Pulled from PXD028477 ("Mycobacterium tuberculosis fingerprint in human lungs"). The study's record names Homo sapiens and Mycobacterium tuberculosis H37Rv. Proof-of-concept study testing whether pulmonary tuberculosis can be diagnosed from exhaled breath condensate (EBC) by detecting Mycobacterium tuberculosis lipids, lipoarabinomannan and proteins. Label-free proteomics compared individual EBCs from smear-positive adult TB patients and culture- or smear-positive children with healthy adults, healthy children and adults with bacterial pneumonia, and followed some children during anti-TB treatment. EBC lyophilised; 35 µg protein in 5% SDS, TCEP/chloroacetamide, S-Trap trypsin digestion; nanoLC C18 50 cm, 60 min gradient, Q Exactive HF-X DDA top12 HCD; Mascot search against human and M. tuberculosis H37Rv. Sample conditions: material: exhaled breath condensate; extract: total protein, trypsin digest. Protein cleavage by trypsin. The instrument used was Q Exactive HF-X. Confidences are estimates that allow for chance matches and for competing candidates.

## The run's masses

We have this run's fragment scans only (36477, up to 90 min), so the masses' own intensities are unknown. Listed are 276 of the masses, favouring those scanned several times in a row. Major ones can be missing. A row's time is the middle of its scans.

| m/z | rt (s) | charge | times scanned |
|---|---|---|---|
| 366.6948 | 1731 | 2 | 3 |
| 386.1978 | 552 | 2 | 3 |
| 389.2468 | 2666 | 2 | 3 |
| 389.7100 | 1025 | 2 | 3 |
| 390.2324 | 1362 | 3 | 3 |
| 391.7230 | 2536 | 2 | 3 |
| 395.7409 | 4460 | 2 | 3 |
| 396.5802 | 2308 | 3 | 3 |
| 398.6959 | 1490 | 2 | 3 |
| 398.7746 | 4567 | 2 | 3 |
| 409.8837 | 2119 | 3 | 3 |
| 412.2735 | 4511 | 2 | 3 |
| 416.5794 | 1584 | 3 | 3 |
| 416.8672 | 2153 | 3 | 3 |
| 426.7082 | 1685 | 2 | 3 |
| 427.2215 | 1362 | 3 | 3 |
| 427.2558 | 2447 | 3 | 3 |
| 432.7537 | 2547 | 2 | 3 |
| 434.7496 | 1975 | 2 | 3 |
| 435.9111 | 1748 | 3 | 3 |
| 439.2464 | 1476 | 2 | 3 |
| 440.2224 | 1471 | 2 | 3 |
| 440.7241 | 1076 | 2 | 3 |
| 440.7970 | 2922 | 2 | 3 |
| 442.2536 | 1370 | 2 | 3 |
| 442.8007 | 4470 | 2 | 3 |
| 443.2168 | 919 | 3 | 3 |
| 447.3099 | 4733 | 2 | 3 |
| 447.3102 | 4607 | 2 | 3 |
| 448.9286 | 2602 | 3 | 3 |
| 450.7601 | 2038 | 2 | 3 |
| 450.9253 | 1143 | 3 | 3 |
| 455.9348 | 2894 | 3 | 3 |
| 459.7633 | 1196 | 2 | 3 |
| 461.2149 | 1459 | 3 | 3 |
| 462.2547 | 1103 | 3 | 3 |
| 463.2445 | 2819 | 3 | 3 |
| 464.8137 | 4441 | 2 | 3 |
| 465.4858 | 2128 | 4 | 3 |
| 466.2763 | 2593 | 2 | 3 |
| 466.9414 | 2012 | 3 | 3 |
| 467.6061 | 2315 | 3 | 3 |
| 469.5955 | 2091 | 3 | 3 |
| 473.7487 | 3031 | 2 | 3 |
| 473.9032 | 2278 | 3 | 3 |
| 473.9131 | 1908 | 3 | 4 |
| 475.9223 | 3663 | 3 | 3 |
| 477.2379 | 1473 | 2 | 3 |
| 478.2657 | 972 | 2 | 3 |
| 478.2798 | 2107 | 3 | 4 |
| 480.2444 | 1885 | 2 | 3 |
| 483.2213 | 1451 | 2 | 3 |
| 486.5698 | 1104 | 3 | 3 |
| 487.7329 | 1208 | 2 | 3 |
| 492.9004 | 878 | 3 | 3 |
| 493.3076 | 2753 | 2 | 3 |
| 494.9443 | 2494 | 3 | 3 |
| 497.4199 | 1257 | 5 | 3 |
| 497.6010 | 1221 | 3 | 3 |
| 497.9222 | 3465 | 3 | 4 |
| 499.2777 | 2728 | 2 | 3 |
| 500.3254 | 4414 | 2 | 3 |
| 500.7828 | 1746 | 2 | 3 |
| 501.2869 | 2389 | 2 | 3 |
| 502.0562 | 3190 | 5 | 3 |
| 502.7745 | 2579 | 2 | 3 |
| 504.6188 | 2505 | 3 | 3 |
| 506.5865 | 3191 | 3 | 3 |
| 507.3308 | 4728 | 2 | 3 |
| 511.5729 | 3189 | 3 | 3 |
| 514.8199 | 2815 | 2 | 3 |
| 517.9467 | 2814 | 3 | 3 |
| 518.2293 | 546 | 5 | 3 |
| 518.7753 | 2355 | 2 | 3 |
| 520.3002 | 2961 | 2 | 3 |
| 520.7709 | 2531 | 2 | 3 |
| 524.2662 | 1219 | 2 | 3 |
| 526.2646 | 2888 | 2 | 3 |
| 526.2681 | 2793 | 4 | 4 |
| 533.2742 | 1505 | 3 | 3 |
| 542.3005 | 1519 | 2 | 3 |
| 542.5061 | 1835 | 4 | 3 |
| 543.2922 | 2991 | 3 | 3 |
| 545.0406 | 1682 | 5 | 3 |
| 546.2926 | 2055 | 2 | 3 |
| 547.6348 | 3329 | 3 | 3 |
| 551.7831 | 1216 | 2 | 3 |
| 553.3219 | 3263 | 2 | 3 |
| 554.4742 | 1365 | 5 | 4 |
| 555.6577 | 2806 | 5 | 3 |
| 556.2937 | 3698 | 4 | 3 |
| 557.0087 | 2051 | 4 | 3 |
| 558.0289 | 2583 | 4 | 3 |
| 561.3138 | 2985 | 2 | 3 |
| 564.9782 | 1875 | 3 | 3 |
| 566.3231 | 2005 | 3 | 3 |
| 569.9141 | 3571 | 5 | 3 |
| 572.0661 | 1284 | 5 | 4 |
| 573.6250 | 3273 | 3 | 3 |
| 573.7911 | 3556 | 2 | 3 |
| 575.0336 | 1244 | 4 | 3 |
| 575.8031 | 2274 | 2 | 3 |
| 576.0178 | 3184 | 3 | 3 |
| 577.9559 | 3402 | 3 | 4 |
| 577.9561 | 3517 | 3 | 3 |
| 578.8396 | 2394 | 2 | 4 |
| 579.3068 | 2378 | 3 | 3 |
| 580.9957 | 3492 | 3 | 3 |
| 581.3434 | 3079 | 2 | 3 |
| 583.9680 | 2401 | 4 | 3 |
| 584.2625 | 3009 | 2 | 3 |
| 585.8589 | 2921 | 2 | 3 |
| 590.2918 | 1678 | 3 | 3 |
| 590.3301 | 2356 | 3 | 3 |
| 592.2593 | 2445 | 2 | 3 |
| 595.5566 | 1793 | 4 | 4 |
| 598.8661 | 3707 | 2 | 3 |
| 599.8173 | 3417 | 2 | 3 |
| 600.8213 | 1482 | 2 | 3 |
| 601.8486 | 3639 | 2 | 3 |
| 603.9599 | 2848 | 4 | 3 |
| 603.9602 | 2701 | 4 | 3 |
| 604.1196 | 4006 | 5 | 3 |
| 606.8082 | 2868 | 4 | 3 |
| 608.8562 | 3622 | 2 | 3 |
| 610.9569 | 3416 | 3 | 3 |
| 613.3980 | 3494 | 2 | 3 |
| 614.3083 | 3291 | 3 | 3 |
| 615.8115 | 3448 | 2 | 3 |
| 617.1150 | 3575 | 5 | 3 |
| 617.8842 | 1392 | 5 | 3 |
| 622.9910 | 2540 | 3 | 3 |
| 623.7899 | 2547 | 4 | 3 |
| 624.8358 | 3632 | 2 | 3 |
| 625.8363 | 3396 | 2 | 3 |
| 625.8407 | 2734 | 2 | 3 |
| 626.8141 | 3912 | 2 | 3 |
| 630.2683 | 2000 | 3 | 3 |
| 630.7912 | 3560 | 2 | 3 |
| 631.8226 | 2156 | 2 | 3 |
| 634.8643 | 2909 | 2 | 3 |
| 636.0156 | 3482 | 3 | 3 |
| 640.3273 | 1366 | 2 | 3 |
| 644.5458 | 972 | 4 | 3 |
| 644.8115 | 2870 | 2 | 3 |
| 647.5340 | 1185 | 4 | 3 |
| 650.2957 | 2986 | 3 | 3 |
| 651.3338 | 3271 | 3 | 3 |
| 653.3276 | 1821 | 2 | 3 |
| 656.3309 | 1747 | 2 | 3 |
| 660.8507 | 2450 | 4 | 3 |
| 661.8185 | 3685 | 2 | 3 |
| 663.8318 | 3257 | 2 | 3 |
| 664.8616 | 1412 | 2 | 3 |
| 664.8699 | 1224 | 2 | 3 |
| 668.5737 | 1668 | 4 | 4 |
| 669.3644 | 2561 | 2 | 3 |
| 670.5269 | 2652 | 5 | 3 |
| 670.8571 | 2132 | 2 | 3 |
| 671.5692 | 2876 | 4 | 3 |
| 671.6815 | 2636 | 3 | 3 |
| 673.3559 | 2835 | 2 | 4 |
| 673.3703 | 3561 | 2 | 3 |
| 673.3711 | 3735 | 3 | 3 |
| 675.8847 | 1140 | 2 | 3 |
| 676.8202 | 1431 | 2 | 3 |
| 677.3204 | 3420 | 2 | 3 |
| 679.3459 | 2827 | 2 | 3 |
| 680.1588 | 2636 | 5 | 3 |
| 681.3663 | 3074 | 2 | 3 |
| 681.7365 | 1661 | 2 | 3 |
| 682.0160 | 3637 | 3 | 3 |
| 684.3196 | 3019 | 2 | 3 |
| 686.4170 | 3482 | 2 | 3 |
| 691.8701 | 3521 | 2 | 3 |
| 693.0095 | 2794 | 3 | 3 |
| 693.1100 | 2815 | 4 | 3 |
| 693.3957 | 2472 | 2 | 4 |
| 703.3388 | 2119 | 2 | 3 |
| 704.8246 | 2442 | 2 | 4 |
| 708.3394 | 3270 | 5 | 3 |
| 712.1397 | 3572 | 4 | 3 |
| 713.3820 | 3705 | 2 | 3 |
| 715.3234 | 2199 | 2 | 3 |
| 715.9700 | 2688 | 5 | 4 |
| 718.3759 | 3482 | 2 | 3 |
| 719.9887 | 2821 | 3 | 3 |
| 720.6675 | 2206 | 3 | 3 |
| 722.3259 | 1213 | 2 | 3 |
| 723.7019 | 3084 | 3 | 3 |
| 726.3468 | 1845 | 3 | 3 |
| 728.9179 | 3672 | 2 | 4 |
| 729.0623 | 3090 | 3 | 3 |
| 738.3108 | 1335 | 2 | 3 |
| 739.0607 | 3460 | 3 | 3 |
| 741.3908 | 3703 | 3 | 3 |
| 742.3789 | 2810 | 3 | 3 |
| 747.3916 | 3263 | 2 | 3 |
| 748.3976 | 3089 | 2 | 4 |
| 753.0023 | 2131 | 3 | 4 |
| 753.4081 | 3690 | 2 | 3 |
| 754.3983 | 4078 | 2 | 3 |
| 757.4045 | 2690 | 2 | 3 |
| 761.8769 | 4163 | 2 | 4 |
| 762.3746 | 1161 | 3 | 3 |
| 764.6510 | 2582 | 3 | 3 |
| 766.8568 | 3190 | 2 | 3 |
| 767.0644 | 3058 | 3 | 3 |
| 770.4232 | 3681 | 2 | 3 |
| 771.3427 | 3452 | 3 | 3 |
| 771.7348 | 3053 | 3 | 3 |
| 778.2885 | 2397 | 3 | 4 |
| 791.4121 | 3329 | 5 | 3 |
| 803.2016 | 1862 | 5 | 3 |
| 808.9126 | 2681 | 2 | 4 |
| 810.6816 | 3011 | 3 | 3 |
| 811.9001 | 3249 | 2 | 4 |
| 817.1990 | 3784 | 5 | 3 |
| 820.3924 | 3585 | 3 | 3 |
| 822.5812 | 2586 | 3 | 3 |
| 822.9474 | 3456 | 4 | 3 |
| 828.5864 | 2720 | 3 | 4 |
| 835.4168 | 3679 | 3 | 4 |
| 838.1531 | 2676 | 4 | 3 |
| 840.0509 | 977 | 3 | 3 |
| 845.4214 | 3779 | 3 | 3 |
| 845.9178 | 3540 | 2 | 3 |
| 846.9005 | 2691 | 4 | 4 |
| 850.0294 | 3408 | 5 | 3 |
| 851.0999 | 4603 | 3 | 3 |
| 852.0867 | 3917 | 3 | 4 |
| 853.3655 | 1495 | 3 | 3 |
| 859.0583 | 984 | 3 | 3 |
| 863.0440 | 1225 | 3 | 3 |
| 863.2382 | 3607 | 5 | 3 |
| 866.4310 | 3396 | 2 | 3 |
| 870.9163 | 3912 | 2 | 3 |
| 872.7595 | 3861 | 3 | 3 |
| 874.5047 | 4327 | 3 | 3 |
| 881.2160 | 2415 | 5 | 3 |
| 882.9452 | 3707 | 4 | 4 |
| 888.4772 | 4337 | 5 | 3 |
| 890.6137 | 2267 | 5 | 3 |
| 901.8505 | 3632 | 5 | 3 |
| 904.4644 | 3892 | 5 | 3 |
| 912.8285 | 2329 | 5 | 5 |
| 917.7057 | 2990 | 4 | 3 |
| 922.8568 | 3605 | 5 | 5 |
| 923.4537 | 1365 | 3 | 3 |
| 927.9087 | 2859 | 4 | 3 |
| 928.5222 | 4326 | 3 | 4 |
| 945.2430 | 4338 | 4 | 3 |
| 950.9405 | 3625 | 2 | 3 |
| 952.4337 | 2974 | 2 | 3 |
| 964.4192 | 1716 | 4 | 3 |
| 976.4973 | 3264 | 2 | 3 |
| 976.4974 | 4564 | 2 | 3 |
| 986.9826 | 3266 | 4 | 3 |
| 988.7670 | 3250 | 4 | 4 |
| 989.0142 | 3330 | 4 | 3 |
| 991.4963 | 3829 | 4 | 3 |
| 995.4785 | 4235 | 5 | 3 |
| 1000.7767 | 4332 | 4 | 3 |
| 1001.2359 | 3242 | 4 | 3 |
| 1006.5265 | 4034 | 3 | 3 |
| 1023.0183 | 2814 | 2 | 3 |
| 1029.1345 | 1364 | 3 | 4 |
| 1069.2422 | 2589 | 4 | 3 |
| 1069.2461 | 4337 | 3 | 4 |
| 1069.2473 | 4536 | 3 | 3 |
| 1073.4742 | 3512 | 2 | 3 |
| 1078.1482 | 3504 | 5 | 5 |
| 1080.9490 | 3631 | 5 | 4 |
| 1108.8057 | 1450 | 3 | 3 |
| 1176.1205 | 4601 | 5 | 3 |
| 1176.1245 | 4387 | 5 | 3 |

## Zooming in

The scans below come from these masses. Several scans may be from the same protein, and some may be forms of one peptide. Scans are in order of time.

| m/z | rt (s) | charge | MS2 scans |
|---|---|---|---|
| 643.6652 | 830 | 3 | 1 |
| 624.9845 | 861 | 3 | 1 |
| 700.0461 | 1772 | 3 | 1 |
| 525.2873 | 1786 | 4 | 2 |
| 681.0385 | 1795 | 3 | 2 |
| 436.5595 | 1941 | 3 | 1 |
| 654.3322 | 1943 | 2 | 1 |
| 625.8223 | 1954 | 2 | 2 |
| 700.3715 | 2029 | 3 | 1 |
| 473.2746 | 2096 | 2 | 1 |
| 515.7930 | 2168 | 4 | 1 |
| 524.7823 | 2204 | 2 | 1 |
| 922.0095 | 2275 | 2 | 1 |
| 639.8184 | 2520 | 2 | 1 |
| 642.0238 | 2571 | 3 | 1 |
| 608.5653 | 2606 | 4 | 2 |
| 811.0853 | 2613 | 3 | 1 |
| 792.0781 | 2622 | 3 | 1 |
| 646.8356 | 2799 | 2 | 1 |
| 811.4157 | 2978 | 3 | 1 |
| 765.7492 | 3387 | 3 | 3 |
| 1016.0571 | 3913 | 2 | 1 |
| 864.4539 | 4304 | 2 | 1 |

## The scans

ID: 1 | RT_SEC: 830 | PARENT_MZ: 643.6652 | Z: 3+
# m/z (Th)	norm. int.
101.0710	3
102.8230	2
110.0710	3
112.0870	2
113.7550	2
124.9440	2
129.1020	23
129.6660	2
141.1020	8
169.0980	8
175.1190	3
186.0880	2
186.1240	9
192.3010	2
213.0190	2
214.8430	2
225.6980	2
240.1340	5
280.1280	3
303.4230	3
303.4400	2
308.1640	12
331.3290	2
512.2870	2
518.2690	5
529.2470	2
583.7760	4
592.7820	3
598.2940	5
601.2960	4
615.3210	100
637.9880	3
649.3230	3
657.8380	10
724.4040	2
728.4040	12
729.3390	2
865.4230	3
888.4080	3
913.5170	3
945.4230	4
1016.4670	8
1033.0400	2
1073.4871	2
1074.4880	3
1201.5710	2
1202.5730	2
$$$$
Candidates, best first: {"KATEGQGSEQK(+57.02)IPGATNR": "35%"}
Fragment ions: 175.1190 [y1]; 518.2690 [y5]; 728.4040 [y7]; 913.5170 [y8]; 865.4230 [y16^2]; 615.3210 [b6]; 308.1640 [b6^2]; 888.4080 [b9]; 1016.4670 [b10]; 1201.5710 [b11]; 601.2960 [b11^2]; 657.8380 [b12^2]; 512.2870 [y9-H2O^2]; 598.2940 [b6-NH3]; 592.7820 [b11-NH3^2]; 649.3230 [b12-NH3^2]; 637.9880 [prec-NH3^3]; 186.0880 [internal GQ]; 101.0710 [imm Q]; 112.0870 [imm R-NH3]; 1202.5730 [b11+i]

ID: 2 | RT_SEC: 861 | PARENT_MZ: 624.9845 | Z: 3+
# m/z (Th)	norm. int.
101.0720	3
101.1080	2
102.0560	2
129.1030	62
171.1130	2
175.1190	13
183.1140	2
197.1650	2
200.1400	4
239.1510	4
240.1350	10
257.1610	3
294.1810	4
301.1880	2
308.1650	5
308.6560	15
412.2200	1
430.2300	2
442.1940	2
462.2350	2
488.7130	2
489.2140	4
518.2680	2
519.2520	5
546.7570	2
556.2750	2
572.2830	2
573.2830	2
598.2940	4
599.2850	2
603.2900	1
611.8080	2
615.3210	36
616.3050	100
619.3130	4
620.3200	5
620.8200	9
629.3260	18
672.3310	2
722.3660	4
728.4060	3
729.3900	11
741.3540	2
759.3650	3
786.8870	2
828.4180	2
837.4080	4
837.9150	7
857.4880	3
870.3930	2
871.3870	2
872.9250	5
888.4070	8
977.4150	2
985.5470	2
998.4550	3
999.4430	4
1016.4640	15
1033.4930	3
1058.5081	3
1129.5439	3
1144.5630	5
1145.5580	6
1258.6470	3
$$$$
Candidates, best first: {"KATEGQGSEQKIPGATN(+0.98)R": "98%"}
Fragment ions: 175.1190 [y1]; 462.2350 [y4]; 519.2520 [y5]; 616.3050 [y6]; 308.6560 [y6^2]; 729.3900 [y7]; 857.4880 [y8]; 985.5470 [y9]; 1258.6470 [y12]; 722.3660 [y14^2]; 786.8870 [y15^2]; 837.4080 [y16^2]; 872.9250 [y17^2]; 200.1400 [b2]; 301.1880 [b3]; 430.2300 [b4]; 672.3310 [b7]; 759.3650 [b8]; 888.4070 [b9]; 1016.4640 [b10]; 1144.5630 [b11]; 629.3260 [b12^2]; 599.2850 [y6-NH3]; 183.1140 [b2-NH3]; 412.2200 [b4-H2O]; 741.3540 [b8-H2O]; 870.3930 [b9-H2O]; 871.3870 [b9-NH3]; 998.4550 [b10-H2O]; 999.4430 [b10-NH3]; 620.3200 [b12-H2O^2]; 620.8200 [b12-NH3^2]; 101.1080 [a1]; 619.3130 [prec-NH3^3]; 257.1610 [internal QK]; 442.1940 [internal PGATN(+0.98)]; 101.0720 [imm Q]; 102.0560 [imm E]; 837.9150 [y16^2+i]; 1145.5580 [b11+i]

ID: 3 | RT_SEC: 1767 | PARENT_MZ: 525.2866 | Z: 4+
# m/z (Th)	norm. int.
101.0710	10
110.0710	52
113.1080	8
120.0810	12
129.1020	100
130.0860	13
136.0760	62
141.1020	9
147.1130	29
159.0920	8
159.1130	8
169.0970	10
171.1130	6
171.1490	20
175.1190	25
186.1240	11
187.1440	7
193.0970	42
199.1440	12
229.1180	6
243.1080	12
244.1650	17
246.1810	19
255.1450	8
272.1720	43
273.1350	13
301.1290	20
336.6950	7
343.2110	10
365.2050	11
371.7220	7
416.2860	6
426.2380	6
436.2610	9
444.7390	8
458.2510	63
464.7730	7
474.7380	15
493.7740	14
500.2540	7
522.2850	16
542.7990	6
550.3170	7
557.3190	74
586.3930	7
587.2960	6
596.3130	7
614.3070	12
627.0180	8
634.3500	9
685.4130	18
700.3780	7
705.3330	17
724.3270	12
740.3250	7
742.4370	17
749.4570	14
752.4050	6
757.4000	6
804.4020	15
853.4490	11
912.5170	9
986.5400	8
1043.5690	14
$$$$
Candidates, best first: no reliable match

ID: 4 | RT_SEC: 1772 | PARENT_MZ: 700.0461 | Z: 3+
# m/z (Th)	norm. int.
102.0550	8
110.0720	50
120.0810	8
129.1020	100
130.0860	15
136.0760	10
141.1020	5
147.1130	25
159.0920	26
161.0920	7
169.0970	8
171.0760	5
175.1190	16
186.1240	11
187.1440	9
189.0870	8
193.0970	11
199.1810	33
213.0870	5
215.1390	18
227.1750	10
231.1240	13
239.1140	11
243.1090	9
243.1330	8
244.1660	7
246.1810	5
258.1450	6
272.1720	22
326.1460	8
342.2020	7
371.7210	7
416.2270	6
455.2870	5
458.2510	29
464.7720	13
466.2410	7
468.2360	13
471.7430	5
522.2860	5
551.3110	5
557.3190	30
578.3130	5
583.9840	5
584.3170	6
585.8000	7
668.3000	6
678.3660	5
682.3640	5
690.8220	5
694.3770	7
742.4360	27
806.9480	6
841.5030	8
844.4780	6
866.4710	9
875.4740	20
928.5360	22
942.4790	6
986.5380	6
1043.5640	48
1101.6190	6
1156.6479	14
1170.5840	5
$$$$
Candidates, best first: {"GYKHTLNQIDSVK(+57.02)VWPR": "90%"}
Fragment ions: 175.1190 [y1]; 272.1720 [y2]; 458.2510 [y3]; 557.3190 [y4]; 742.4360 [y5]; 371.7210 [y5^2]; 841.5030 [y6]; 928.5360 [y7]; 464.7720 [y7^2]; 1043.5640 [y8]; 522.2860 [y8^2]; 1156.6479 [y9]; 806.9480 [y13^2]; 875.4740 [y14^2]; 583.9840 [y14^3]; 942.4790 [b8]; 471.7430 [b8^2]; 1170.5840 [b10]; 585.8000 [b10^2]; 866.4710 [y14-H2O^2]; 468.2360 [b4-H2O]; 682.3640 [b6-H2O]; 193.0970 [a2]; 187.1440 [internal TL-CO]; 215.1390 [internal TL]; 239.1140 [internal HT]; 243.1090 [internal NQ]; 466.2410 [internal HTLN]; 110.0720 [imm H]; 136.0760 [imm Y]; 159.0920 [imm W]; 584.3170 [y14^3+i]

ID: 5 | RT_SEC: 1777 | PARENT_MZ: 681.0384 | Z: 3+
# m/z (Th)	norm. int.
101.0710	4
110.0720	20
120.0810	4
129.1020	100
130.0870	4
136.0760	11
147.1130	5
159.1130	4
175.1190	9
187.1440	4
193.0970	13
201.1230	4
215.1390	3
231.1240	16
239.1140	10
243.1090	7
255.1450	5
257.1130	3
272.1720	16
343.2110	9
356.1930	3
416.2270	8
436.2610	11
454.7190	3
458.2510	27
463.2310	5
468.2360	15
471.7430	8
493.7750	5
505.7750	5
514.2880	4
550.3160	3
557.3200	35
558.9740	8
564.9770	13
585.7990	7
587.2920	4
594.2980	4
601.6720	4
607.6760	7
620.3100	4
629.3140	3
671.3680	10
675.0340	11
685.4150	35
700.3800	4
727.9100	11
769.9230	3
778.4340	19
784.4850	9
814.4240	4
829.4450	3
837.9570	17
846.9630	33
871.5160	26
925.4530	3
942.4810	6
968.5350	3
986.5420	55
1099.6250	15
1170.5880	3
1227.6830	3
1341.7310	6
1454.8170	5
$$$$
Relative to scan 4, the neutral mass is about 57.02 Da lighter. Recurring here: scan 4's b8, b8^2, b10, b10^2, y1, y2, y3 and y4. Moved by the same mass, divided by the ion's charge: that scan's y5 to 685.4150, y5^2 to 343.2110, y6 to 784.4850, y7 to 871.5160, y7^2 to 436.2610.
Candidates, best first: {"GYKHTLNQIDSVKVWPR": "99%"}
Fragment ions: 175.1190 [y1]; 272.1720 [y2]; 458.2510 [y3]; 557.3200 [y4]; 685.4150 [y5]; 343.2110 [y5^2]; 784.4850 [y6]; 871.5160 [y7]; 436.2610 [y7^2]; 986.5420 [y8]; 493.7750 [y8^2]; 1099.6250 [y9]; 550.3160 [y9^2]; 1227.6830 [y10]; 1341.7310 [y11]; 671.3680 [y11^2]; 1454.8170 [y12]; 727.9100 [y12^2]; 778.4340 [y13^2]; 846.9630 [y14^2]; 564.9770 [y14^3]; 607.6760 [y15^3]; 587.2920 [b5]; 700.3800 [b6]; 814.4240 [b7]; 942.4810 [b8]; 471.7430 [b8^2]; 1170.5880 [b10]; 585.7990 [b10^2]; 629.3140 [b11^2]; 255.1450 [y2-NH3]; 968.5350 [y8-H2O]; 769.9230 [y13-NH3^2]; 837.9570 [y14-H2O^2]; 468.2360 [b4-H2O]; 925.4530 [b8-NH3]; 463.2310 [b8-NH3^2]; 620.3100 [b11-H2O^2]; 193.0970 [a2]; 675.0340 [prec-H2O^3]; 187.1440 [internal TL-CO]; 215.1390 [internal TL]; 239.1140 [internal HT]; 243.1090 [internal NQ]; 356.1930 [internal LNQ]; 101.0710 [imm Q]; 110.0720 [imm H]; 136.0760 [imm Y]

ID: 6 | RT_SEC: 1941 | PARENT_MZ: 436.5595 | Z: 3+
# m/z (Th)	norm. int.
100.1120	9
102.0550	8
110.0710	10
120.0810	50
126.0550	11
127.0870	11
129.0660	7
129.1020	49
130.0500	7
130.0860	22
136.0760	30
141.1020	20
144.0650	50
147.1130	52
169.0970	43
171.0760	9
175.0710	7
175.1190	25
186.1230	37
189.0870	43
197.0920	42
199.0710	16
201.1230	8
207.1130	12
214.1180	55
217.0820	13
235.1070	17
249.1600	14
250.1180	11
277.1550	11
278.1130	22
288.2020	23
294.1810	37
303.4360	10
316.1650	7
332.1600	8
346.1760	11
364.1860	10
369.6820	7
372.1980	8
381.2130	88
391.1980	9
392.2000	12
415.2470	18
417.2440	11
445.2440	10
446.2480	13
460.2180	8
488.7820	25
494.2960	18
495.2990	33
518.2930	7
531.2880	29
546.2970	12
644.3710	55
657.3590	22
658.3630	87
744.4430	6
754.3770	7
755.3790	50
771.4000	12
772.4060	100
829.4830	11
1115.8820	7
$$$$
Candidates, best first: {"DTDFK(+57.02)LNELR": "90%"}
Fragment ions: 175.1190 [y1]; 288.2020 [y2]; 417.2440 [y3]; 531.2880 [y4]; 644.3710 [y5]; 829.4830 [y6]; 415.2470 [y6^2]; 488.7820 [y7^2]; 546.2970 [y8^2]; 217.0820 [b2]; 199.0710 [b2-H2O]; 189.0870 [a2]; 102.0550 [imm E]; 120.0810 [imm F]

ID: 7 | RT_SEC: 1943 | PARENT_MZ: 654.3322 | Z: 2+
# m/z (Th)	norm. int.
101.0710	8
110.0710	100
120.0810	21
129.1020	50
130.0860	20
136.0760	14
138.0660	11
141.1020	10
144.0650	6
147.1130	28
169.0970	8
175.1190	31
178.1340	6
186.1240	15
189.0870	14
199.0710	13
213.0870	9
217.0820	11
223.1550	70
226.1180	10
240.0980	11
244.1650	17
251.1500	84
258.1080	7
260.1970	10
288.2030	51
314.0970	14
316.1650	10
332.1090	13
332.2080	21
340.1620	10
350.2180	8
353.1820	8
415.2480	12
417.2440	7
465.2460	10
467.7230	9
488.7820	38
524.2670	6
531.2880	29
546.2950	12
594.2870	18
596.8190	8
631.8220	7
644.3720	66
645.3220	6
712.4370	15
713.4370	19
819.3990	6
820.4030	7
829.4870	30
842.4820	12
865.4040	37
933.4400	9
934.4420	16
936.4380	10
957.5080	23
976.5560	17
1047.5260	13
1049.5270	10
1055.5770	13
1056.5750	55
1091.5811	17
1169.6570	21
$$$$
The same neutral mass as scan 6, at another charge and at about the same time. Recurring here: scan 6's y2, y3, y4, y5, y6, y6^2, y7^2 and y8^2.
Candidates, best first: {"DTDFK(+57.02)LNELR": "90%"}
Fragment ions: 175.1190 [y1]; 288.2030 [y2]; 417.2440 [y3]; 531.2880 [y4]; 644.3720 [y5]; 829.4870 [y6]; 415.2480 [y6^2]; 976.5560 [y7]; 488.7820 [y7^2]; 1091.5811 [y8]; 546.2950 [y8^2]; 596.8190 [y9^2]; 217.0820 [b2]; 332.1090 [b3]; 199.0710 [b2-H2O]; 314.0970 [b3-H2O]; 189.0870 [a2]; 645.3220 [prec-H2O^2]; 120.0810 [imm F]

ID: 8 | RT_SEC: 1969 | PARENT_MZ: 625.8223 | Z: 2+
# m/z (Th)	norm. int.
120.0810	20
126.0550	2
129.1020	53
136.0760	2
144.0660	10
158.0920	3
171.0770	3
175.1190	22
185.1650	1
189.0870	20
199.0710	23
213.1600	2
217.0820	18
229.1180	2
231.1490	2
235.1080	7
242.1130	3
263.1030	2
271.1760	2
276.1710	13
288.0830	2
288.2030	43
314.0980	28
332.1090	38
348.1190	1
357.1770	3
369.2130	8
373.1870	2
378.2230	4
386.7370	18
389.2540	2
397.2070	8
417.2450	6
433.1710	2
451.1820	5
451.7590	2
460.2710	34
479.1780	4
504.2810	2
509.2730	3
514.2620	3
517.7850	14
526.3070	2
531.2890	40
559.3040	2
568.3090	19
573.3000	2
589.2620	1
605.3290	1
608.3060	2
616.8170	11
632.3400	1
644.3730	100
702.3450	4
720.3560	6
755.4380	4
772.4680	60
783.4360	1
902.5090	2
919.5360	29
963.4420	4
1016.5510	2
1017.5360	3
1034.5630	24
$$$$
Against scan 7, this peptide measures about 57.02 Da lighter. The peaks in common include scan 7's b2, b3, y1, y2, y3, y4 and y5. Shifted by that mass, divided by the ion's charge: scan 7's y6 to 772.4680, y6^2 to 386.7370, y7 to 919.5360, y7^2 to 460.2710, y8 to 1034.5630.
Candidates, best first: {"DTDFKLNELR": "99%"}
Fragment ions: 175.1190 [y1]; 288.2030 [y2]; 417.2450 [y3]; 531.2890 [y4]; 644.3730 [y5]; 772.4680 [y6]; 386.7370 [y6^2]; 919.5360 [y7]; 460.2710 [y7^2]; 1034.5630 [y8]; 517.7850 [y8^2]; 568.3090 [y9^2]; 217.0820 [b2]; 332.1090 [b3]; 479.1780 [b4]; 720.3560 [b6]; 963.4420 [b8]; 158.0920 [y1-NH3]; 271.1760 [y2-NH3]; 514.2620 [y4-NH3]; 755.4380 [y6-NH3]; 378.2230 [y6-NH3^2]; 902.5090 [y7-NH3]; 451.7590 [y7-NH3^2]; 1016.5510 [y8-H2O]; 1017.5360 [y8-NH3]; 509.2730 [y8-NH3^2]; 559.3040 [y9-H2O^2]; 199.0710 [b2-H2O]; 314.0980 [b3-H2O]; 589.2620 [b5-H2O]; 702.3450 [b6-H2O]; 189.0870 [a2]; 451.1820 [a4]; 616.8170 [prec-H2O^2]; 235.1080 [internal DF-CO]; 263.1030 [internal DF]; 276.1710 [internal FK]; 357.1770 [internal LNE]; 389.2540 [internal FKL]; 504.2810 [internal DFKL]; 120.0810 [imm F]

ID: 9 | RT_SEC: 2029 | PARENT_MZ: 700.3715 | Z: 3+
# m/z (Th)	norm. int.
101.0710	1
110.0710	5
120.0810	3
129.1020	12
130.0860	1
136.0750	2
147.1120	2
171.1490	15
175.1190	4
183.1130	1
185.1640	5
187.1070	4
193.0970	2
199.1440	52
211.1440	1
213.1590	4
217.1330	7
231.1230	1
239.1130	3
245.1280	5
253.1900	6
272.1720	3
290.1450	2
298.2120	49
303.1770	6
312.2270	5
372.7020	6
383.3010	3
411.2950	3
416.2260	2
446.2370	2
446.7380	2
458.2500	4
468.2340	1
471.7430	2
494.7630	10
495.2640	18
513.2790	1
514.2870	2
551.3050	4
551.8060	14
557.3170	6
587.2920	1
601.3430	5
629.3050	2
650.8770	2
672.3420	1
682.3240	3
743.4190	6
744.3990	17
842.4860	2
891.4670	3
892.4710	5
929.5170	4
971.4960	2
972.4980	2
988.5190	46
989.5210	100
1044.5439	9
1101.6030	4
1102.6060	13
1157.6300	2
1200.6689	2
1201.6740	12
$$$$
Candidates, best first: {"GYKHTLNQIDSVK(+58.01)VWPR": "40%"}
Fragment ions: 175.1190 [y1]; 272.1720 [y2]; 458.2500 [y3]; 557.3170 [y4]; 743.4190 [y5]; 842.4860 [y6]; 929.5170 [y7]; 1044.5439 [y8]; 1157.6300 [y9]; 587.2920 [b5]; 471.7430 [b8^2]; 468.2340 [b4-H2O]; 193.0970 [a2]; 101.0710 [imm Q]; 110.0710 [imm H]; 136.0750 [imm Y]

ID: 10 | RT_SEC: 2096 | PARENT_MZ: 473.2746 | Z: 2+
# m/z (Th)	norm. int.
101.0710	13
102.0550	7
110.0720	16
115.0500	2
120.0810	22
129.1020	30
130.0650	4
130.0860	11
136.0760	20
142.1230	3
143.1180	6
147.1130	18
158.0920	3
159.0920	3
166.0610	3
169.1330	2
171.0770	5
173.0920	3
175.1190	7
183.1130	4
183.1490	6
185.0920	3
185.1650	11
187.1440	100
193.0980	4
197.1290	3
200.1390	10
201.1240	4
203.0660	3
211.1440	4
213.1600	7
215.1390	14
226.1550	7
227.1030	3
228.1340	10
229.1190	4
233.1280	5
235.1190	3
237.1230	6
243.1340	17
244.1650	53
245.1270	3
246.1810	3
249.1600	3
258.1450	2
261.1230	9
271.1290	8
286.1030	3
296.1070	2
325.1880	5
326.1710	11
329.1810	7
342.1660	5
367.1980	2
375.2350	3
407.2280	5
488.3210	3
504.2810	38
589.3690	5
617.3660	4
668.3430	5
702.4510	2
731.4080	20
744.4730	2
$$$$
Candidates, best first: {"TINIPYPK": "99%"}
Fragment ions: 147.1130 [y1]; 244.1650 [y2]; 407.2280 [y3]; 504.2810 [y4]; 617.3660 [y5]; 731.4080 [y6]; 215.1390 [b2]; 329.1810 [b3]; 129.1020 [y1-H2O]; 130.0860 [y1-NH3]; 226.1550 [y2-H2O]; 197.1290 [b2-H2O]; 187.1440 [a2]; 183.1490 [internal IP-CO]; 200.1390 [internal IN-CO]; 211.1440 [internal IP]; 228.1340 [internal IN]; 233.1280 [internal PY-CO]; 261.1230 [internal PY]; 325.1880 [internal NIP]; 136.0760 [imm Y]

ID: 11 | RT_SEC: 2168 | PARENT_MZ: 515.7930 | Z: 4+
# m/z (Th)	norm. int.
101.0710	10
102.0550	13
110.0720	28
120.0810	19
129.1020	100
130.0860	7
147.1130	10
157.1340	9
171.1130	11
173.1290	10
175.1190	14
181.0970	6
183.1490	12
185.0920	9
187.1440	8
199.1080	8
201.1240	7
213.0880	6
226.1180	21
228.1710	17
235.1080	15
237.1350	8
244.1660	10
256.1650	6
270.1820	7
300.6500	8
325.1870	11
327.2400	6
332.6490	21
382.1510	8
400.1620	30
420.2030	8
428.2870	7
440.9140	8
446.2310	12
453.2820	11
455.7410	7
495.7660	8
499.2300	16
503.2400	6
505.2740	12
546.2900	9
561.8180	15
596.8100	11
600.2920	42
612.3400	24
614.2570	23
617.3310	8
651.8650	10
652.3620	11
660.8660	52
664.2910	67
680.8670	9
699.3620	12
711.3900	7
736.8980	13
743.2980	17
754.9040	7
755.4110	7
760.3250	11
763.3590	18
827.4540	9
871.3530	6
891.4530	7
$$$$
Candidates, best first: none found
Seems to contain ions of: DFHVDEQTTVKVPM(+15.99)MNR (4+), giving 175.1190 [y1]; 400.1620 [b3]; 420.2030 [y3]; 499.2300 [b4]; 614.2570 [b5]; 664.2910 [y5]; 743.2980 [b6]; 763.3590 [y6]; 871.3530 [b7]; 891.4530 [y7]

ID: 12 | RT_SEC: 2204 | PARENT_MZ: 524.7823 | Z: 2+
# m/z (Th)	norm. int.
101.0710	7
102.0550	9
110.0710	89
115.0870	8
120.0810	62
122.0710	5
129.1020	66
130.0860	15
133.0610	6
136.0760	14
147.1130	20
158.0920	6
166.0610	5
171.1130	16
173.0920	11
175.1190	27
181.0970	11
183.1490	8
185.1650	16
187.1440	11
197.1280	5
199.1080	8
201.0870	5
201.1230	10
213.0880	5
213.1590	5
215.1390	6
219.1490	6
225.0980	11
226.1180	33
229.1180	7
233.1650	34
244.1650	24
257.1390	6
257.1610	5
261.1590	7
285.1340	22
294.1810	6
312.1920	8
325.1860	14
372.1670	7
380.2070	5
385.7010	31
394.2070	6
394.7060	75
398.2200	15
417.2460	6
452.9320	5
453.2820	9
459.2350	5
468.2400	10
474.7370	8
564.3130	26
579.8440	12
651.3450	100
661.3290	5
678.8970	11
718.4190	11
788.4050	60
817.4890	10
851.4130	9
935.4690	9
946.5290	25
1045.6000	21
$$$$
Candidates, best first: {"IFHSFIER": "99%"}
Fragment ions: 175.1190 [y1]; 417.2460 [y3]; 564.3130 [y4]; 651.3450 [y5]; 788.4050 [y6]; 394.7060 [y6^2]; 935.4690 [y7]; 468.2400 [y7^2]; 261.1590 [b2]; 398.2200 [b3]; 158.0920 [y1-NH3]; 385.7010 [y6-H2O^2]; 459.2350 [y7-H2O^2]; 380.2070 [b3-H2O]; 233.1650 [a2]; 225.0980 [internal HS]; 257.1390 [internal FH-CO]; 285.1340 [internal FH]; 372.1670 [internal FHS]; 102.0550 [imm E]; 110.0710 [imm H]; 120.0810 [imm F]

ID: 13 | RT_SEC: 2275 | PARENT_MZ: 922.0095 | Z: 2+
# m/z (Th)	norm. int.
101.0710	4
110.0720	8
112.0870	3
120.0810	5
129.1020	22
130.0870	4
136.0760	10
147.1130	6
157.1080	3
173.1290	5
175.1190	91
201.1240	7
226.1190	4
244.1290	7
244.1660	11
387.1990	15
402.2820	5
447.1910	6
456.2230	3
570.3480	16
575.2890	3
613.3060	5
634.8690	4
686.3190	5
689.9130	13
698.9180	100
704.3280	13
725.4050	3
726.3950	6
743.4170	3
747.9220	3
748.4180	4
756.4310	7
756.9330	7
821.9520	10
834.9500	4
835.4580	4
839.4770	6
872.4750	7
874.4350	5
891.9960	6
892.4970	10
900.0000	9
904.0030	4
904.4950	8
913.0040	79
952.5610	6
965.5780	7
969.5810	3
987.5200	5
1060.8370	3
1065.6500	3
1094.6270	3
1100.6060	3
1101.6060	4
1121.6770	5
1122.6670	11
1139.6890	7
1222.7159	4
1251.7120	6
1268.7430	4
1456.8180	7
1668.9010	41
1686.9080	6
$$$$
Candidates, best first: {"VTMDKEGLLLLSRPDR": "99%"}
Fragment ions: 175.1190 [y1]; 387.1990 [y3]; 743.4170 [y6]; 969.5810 [y8]; 1139.6890 [y10]; 570.3480 [y10^2]; 1268.7430 [y11]; 634.8690 [y11^2]; 698.9180 [y12^2]; 756.4310 [y13^2]; 821.9520 [y14^2]; 872.4750 [y15^2]; 201.1240 [b2]; 447.1910 [b4]; 575.2890 [b5]; 704.3280 [b6]; 874.4350 [b8]; 987.5200 [b9]; 1100.6060 [b10]; 1456.8180 [b13]; 1668.9010 [b15]; 834.9500 [b15^2]; 157.1080 [y1-H2O]; 613.3060 [y5-NH3]; 725.4050 [y6-H2O]; 726.3950 [y6-NH3]; 839.4770 [y7-NH3]; 952.5610 [y8-NH3]; 1065.6500 [y9-NH3]; 1121.6770 [y10-H2O]; 1122.6670 [y10-NH3]; 1251.7120 [y11-NH3]; 689.9130 [y12-H2O^2]; 747.9220 [y13-NH3^2]; 686.3190 [b6-H2O]; 173.1290 [a2]; 913.0040 [prec-H2O^2]; 244.1290 [internal DK]; 456.2230 [internal SRPD]; 112.0870 [imm R-NH3]; 748.4180 [y13-NH3^2+i]; 756.9330 [y13^2+i]; 835.4580 [b15^2+i]; 1101.6060 [b10+i]

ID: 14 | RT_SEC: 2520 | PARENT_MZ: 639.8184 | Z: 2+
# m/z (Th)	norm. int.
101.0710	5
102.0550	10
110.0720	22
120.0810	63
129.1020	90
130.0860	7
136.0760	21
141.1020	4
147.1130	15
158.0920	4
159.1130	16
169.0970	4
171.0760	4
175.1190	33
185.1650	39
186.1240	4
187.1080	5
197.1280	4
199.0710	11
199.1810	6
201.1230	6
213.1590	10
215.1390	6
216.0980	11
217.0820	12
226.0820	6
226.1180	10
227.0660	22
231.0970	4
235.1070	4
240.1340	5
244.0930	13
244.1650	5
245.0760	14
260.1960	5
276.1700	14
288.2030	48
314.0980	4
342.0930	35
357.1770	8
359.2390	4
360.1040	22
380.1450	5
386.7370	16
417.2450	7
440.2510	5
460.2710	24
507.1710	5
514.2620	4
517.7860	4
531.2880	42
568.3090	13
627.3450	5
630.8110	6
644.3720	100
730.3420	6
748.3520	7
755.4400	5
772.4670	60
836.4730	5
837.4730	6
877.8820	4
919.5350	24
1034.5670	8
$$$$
Against scan 8, the neutral mass is about 27.99 Da heavier. Shared peaks include scan 8's y5, y6, y6^2, y7, y7^2, y8, y8^2 and y9^2. Moved by the same mass: scan 8's b2 to 245.0760, b3 to 360.1040, b4 to 507.1710, b6 to 748.3520.
Candidates, best first: {"(+27.99)-DTDFKLNELR": "90%"}
Fragment ions: 175.1190 [y1]; 288.2030 [y2]; 417.2450 [y3]; 531.2880 [y4]; 644.3720 [y5]; 772.4670 [y6]; 386.7370 [y6^2]; 919.5350 [y7]; 460.2710 [y7^2]; 1034.5670 [y8]; 517.7860 [y8^2]; 568.3090 [y9^2]; 245.0760 [b2]; 360.1040 [b3]; 507.1710 [b4]; 748.3520 [b6]; 158.0920 [y1-NH3]; 514.2620 [y4-NH3]; 627.3450 [y5-NH3]; 755.4400 [y6-NH3]; 227.0660 [b2-H2O]; 342.0930 [b3-H2O]; 730.3420 [b6-H2O]; 217.0820 [a2]; 630.8110 [prec-H2O^2]; 216.0980 [internal NE-CO]; 226.0820 [internal NE-H2O]; 244.0930 [internal NE]; 276.1700 [internal FK]; 357.1770 [internal LNE]; 102.0550 [imm E]; 120.0810 [imm F]

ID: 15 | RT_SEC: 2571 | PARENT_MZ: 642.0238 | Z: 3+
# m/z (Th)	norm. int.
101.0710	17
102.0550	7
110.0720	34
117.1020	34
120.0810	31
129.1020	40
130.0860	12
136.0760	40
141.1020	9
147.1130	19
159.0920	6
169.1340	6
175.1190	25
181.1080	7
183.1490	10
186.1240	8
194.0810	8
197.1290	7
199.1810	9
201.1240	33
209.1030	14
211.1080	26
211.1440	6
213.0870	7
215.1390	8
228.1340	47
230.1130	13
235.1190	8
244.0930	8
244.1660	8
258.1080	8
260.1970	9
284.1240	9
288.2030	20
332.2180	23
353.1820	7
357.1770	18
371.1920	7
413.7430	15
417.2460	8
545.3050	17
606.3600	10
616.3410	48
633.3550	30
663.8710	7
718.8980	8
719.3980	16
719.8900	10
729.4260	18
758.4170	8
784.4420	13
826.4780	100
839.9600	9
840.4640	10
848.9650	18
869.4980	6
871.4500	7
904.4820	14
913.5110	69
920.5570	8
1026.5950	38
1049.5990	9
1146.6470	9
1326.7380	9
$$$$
Candidates, best first: {"VQELQDK(+57.02)LSPLAQELR": "90%"}
Fragment ions: 175.1190 [y1]; 288.2030 [y2]; 417.2460 [y3]; 545.3050 [y4]; 616.3410 [y5]; 729.4260 [y6]; 826.4780 [y7]; 413.7430 [y7^2]; 913.5110 [y8]; 1026.5950 [y9]; 606.3600 [y10^2]; 1326.7380 [y11]; 663.8710 [y11^2]; 784.4420 [y13^2]; 848.9650 [y14^2]; 228.1340 [b2]; 357.1770 [b3]; 718.8980 [y12-H2O^2]; 839.9600 [y14-H2O^2]; 904.4820 [y15-NH3^2]; 211.1080 [b2-NH3]; 183.1490 [internal PL-CO]; 201.1240 [internal LS]; 211.1440 [internal PL]; 230.1130 [internal QE-CO]; 244.0930 [internal QD]; 258.1080 [internal QE]; 353.1820 [internal QEL-H2O]; 371.1920 [internal QEL]; 101.0710 [imm Q]; 102.0550 [imm E]; 840.4640 [y14-H2O^2+i]

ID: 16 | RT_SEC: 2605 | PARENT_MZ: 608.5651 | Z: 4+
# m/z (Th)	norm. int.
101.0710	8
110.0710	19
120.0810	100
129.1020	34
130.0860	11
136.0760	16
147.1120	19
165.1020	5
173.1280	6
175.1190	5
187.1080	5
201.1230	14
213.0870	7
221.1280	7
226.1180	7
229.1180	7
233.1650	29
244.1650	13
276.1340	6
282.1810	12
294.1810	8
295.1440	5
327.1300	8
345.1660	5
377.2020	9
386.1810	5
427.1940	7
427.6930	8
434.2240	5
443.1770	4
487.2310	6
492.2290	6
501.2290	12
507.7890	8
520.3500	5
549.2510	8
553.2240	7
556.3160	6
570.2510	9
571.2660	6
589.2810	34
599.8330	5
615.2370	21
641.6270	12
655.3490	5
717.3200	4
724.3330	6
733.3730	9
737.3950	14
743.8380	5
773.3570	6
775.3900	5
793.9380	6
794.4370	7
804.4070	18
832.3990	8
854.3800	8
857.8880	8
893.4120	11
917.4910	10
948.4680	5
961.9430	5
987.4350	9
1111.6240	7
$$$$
Candidates, best first: {"DKPDNFQLFQSPHGK(+57.02)DLLFK": "35%", "DKPDNFQLFQSPH(+57.02)GKDLLFK": "30%"}
Positional isomers that this scan does not fully resolve.
Fragment ions, taking the likeliest candidate: 147.1120 [y1]; 294.1810 [y2]; 520.3500 [y4]; 507.7890 [y8^2]; 1111.6240 [y9]; 556.3160 [y9^2]; 599.8330 [y10^2]; 737.3950 [y12^2]; 793.9380 [y13^2]; 570.2510 [b5]; 717.3200 [b6]; 129.1020 [y1-H2O]; 130.0860 [y1-NH3]; 655.3490 [y11-NH3^2]; 226.1180 [b2-H2O]; 553.2240 [b5-NH3]; 327.1300 [internal PDN]; 101.0710 [imm Q]; 110.0710 [imm H]; 120.0810 [imm F]; 794.4370 [y13^2+i]

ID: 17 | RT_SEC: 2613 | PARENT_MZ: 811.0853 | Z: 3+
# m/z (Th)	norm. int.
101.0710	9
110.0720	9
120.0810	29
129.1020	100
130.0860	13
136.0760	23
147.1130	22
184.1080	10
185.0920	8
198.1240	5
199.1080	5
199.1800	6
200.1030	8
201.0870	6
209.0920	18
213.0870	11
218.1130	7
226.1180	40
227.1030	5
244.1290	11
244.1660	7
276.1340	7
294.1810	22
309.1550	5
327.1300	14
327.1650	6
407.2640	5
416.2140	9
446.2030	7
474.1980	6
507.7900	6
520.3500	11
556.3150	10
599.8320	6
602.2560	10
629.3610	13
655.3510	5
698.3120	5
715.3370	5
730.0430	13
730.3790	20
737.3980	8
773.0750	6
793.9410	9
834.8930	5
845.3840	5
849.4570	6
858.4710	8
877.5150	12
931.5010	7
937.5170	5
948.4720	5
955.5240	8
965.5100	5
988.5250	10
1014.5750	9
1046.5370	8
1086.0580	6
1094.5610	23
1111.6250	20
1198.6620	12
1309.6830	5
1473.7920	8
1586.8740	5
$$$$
Candidates, best first: {"DKPDNFQLFQSPHGK(+57.02)DLLFK": "60%", "DKPDNFQLFQSPHGKD(+57.02)LLFK": "5%"}
Positional isomers that this scan does not fully resolve.
Fragment ions, taking the likeliest candidate: 147.1130 [y1]; 294.1810 [y2]; 407.2640 [y3]; 520.3500 [y4]; 877.5150 [y7]; 1014.5750 [y8]; 507.7900 [y8^2]; 1111.6250 [y9]; 556.3150 [y9^2]; 1198.6620 [y10]; 599.8320 [y10^2]; 1473.7920 [y12]; 737.3980 [y12^2]; 1586.8740 [y13]; 793.9410 [y13^2]; 931.5010 [y15^2]; 988.5250 [y16^2]; 1094.5610 [y18^2]; 730.0430 [y18^3]; 244.1290 [b2]; 845.3840 [b7]; 129.1020 [y1-H2O]; 130.0860 [y1-NH3]; 1309.6830 [y11-NH3]; 655.3510 [y11-NH3^2]; 849.4570 [y14-NH3^2]; 1086.0580 [y18-NH3^2]; 226.1180 [b2-H2O]; 227.1030 [b2-NH3]; 185.0920 [internal SP]; 213.0870 [internal PD]; 276.1340 [internal FQ]; 327.1300 [internal PDN]; 474.1980 [internal PDNF]; 602.2560 [internal PDNFQ]; 715.3370 [internal PDNFQL]; 101.0710 [imm Q]; 110.0720 [imm H]; 120.0810 [imm F]; 730.3790 [y18^3+i]

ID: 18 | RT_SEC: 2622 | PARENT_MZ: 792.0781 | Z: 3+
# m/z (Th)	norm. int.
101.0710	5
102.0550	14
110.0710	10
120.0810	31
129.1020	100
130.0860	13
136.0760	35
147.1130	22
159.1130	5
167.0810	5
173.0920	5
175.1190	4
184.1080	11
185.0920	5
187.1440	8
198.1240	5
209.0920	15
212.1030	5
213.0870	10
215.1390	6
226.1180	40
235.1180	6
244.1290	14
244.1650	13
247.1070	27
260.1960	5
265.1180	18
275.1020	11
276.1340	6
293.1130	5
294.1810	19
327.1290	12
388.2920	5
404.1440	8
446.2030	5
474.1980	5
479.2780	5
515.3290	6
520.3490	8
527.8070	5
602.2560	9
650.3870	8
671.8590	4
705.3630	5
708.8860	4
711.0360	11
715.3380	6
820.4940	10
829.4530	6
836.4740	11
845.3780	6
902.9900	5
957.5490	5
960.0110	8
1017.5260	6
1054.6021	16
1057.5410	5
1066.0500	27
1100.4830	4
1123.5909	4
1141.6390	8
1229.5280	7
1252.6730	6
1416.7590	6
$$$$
Candidates, best first: {"DKPDNFQLFQSPHGKDLLFK": "99%"}
Fragment ions: 147.1130 [y1]; 294.1810 [y2]; 520.3490 [y4]; 820.4940 [y7]; 957.5490 [y8]; 479.2780 [y8^2]; 1054.6021 [y9]; 527.8070 [y9^2]; 1141.6390 [y10]; 1416.7590 [y12]; 708.8860 [y12^2]; 829.4530 [y14^2]; 902.9900 [y15^2]; 960.0110 [y16^2]; 1017.5260 [y17^2]; 1066.0500 [y18^2]; 711.0360 [y18^3]; 244.1290 [b2]; 845.3780 [b7]; 129.1020 [y1-H2O]; 130.0860 [y1-NH3]; 1252.6730 [y11-NH3]; 1057.5410 [y18-NH3^2]; 226.1180 [b2-H2O]; 327.1290 [internal PDN]; 474.1980 [internal PDNF]; 602.2560 [internal PDNFQ]; 715.3380 [internal PDNFQL]; 101.0710 [imm Q]; 110.0710 [imm H]; 120.0810 [imm F]

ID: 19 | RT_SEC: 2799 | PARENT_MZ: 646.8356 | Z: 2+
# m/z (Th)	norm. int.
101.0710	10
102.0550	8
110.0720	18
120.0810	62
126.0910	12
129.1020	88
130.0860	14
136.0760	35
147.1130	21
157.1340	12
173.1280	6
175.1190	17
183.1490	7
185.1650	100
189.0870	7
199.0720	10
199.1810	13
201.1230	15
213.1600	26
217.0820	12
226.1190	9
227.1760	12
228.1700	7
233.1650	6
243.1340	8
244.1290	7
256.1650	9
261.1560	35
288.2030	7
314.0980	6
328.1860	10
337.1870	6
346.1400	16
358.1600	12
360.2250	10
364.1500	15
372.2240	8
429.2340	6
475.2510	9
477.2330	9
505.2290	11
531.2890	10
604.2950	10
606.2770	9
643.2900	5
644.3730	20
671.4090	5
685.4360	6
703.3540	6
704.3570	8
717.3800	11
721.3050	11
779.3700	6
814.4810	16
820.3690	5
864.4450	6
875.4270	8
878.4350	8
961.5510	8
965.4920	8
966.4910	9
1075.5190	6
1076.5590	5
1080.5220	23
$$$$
Candidates, best first: {"LVDTFLEDVKN": "90%"}
Fragment ions: 261.1560 [y2]; 360.2250 [y3]; 475.2510 [y4]; 604.2950 [y5]; 717.3800 [y6]; 864.4450 [y7]; 965.4920 [y8]; 1080.5220 [y9]; 213.1600 [b2]; 328.1860 [b3]; 429.2340 [b4]; 244.1290 [y2-NH3]; 185.1650 [a2]; 346.1400 [internal DTF-H2O]; 358.1600 [internal LED]; 364.1500 [internal DTF]; 477.2330 [internal DTFL]; 505.2290 [internal FLED]; 102.0550 [imm E]; 120.0810 [imm F]; 966.4910 [y8+i]

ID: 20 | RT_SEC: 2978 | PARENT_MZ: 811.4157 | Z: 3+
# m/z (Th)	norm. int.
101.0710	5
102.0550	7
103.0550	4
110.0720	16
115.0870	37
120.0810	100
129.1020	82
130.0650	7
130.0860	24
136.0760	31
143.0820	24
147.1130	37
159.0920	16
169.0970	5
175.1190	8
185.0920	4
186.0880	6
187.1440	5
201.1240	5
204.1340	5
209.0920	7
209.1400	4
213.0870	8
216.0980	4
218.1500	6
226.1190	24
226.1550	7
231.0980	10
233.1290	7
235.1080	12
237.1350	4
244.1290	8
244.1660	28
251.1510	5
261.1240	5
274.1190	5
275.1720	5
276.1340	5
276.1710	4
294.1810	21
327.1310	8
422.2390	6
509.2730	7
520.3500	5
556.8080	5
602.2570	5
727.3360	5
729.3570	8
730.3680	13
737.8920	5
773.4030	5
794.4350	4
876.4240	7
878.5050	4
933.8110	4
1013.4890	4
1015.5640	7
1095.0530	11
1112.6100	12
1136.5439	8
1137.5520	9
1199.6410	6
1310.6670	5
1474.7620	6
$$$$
Relative to scan 18, the neutral mass is about 58.01 Da heavier. Shared peaks include scan 18's b2, y1, y2 and y4. Moved by the same mass, divided by the ion's charge: scan 18's y7 to 878.5050, y8 to 1015.5640, y9 to 1112.6100, y9^2 to 556.8080, y10 to 1199.6410.
Candidates, best first: {"DKPDNFQLFQSPHGK(+58.01)DLLFK": "70%"}
Fragment ions: 147.1130 [y1]; 294.1810 [y2]; 204.1340 [y3^2]; 520.3500 [y4]; 878.5050 [y7]; 1015.5640 [y8]; 1112.6100 [y9]; 556.8080 [y9^2]; 1199.6410 [y10]; 1474.7620 [y12]; 737.8920 [y12^2]; 794.4350 [y13^2]; 1095.0530 [y18^2]; 730.3680 [y18^3]; 244.1290 [b2]; 1013.4890 [b17^2]; 129.1020 [y1-H2O]; 130.0860 [y1-NH3]; 276.1710 [y2-H2O]; 1310.6670 [y11-NH3]; 226.1190 [b2-H2O]; 185.0920 [internal SP]; 213.0870 [internal PD]; 216.0980 [internal QS]; 226.1550 [internal KP]; 276.1340 [internal FQ]; 327.1310 [internal PDN]; 602.2570 [internal PDNFQ]; 101.0710 [imm Q]; 110.0720 [imm H]; 120.0810 [imm F]

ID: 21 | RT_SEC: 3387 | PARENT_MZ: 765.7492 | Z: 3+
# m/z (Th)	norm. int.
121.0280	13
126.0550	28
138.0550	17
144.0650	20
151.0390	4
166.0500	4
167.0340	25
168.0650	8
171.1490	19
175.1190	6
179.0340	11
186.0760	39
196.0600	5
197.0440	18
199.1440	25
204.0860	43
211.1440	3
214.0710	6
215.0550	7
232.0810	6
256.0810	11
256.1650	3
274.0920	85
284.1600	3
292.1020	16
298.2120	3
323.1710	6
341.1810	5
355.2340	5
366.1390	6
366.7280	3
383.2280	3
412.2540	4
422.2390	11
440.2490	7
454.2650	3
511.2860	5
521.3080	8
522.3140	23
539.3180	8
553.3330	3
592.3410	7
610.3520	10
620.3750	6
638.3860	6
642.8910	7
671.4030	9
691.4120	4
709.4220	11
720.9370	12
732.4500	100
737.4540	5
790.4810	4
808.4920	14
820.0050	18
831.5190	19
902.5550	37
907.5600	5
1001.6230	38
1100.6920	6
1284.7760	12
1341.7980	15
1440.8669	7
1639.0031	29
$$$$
Candidates, best first: unknown

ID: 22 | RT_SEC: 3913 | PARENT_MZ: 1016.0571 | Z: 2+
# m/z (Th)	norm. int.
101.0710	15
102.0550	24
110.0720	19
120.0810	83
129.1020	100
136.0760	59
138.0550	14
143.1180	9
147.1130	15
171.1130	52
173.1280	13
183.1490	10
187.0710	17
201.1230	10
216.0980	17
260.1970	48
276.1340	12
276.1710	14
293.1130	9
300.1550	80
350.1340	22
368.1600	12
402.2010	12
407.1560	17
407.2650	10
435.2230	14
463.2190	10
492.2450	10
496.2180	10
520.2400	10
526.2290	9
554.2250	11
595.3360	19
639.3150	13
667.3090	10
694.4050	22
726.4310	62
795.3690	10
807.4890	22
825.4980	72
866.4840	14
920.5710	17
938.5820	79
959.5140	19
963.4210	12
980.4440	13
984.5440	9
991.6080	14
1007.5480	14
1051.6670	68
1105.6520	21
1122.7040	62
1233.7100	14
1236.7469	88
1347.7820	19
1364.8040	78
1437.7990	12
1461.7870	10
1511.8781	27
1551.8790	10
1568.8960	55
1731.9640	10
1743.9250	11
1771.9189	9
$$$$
Candidates, best first: {"LGEYGFQNALIVRYTRK selected as M+3": "99%"}
Fragment ions: 147.1130 [y1]; 171.1130 [b2]; 300.1550 [b3]; 463.2190 [b4]; 520.2400 [b5]; 667.3090 [b6]; 795.3690 [b7]; 980.4440 [b9]; 1461.7870 [b13]; 129.1020 [y1-H2O]; 963.4210 [b9-NH3]; 143.1180 [a2]; 435.2230 [a4]; 492.2450 [a5]; 639.3150 [a6]; 350.1340 [internal GEY]; 368.1600 [internal YGF]; 407.1560 [internal GEYG]; 496.2180 [internal YGFQ]; 101.0710 [imm Q]; 102.0550 [imm E]; 120.0810 [imm F]; 136.0760 [imm Y]

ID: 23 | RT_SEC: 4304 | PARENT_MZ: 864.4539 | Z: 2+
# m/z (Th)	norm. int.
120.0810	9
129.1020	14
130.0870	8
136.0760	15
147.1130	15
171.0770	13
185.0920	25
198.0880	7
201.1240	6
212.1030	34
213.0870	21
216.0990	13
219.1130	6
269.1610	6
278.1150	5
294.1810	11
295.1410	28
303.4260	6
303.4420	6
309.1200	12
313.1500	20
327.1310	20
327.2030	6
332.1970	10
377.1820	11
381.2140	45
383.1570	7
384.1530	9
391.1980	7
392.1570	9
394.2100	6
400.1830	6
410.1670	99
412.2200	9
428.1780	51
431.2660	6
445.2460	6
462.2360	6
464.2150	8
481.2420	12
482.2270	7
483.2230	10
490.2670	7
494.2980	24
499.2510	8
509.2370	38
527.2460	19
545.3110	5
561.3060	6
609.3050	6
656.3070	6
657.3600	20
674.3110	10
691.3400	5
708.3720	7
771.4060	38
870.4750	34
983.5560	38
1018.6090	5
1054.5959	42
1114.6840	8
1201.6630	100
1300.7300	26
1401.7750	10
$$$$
Candidates, best first: {"DPNTVFALVNYISFK": "99%"}
Fragment ions: 147.1130 [y1]; 294.1810 [y2]; 381.2140 [y3]; 494.2980 [y4]; 657.3600 [y5]; 771.4060 [y6]; 870.4750 [y7]; 983.5560 [y8]; 1054.5959 [y9]; 1201.6630 [y10]; 1300.7300 [y11]; 1401.7750 [y12]; 213.0870 [b2]; 327.1310 [b3]; 428.1780 [b4]; 527.2460 [b5]; 674.3110 [b6]; 129.1020 [y1-H2O]; 130.0870 [y1-NH3]; 309.1200 [b3-H2O]; 410.1670 [b4-H2O]; 509.2370 [b5-H2O]; 656.3070 [b6-H2O]; 185.0920 [a2]; 400.1830 [a4]; 499.2510 [a5]; 198.0880 [internal NT-H2O]; 201.1240 [internal TV]; 212.1030 [internal PN]; 216.0990 [internal NT]; 219.1130 [internal FA]; 278.1150 [internal NY]; 295.1410 [internal PNT-H2O]; 313.1500 [internal PNT]; 327.2030 [internal LVN]; 332.1970 [internal FAL]; 377.1820 [internal VNY]; 391.1980 [internal NYI]; 412.2200 [internal PNTV]; 431.2660 [internal VFAL]; 462.2360 [internal NTVF]; 490.2670 [internal LVNY]; 120.0810 [imm F]; 136.0760 [imm Y]

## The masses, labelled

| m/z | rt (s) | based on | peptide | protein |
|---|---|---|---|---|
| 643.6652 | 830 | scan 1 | KATEGQGSEQK(+57.02)IPGATNR (only a guess) | - |
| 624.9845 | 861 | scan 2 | KATEGQGSEQKIPGATN(+0.98)R | - |
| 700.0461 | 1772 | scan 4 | GYKHTLNQIDSVK(+57.02)VWPR | - |
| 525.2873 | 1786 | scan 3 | unassigned | - |
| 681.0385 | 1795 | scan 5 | GYKHTLNQIDSVKVWPR | - |
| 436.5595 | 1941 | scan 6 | DTDFK(+57.02)LNELR | - |
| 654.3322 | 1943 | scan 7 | DTDFK(+57.02)LNELR | - |
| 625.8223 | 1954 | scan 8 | DTDFKLNELR | - |
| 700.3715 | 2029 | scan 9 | GYKHTLNQIDSVK(+58.01)VWPR (only a guess) | - |
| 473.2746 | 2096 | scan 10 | TINIPYPK | FAP |
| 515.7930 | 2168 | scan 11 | unassigned | - |
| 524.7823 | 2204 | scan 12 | IFHSFIER | - |
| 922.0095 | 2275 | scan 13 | VTMDKEGLLLLSRPDR | - |
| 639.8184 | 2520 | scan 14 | (+27.99)-DTDFKLNELR | - |
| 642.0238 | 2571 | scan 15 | VQELQDK(+57.02)LSPLAQELR | - |
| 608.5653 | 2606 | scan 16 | DKPDNFQLFQSPHGK(+57.02)DLLFK (only a guess) | - |
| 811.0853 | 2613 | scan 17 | DKPDNFQLFQSPHGK(+57.02)DLLFK (uncertain) | - |
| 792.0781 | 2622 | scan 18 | DKPDNFQLFQSPHGKDLLFK | - |
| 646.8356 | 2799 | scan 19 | LVDTFLEDVKN | - |
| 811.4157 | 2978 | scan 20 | DKPDNFQLFQSPHGK(+58.01)DLLFK (uncertain) | - |
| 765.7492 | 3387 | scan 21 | unassigned | - |
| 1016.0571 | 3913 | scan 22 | LGEYGFQNALIVRYTRK selected as M+3 | - |
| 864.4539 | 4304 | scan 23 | DPNTVFALVNYISFK | - |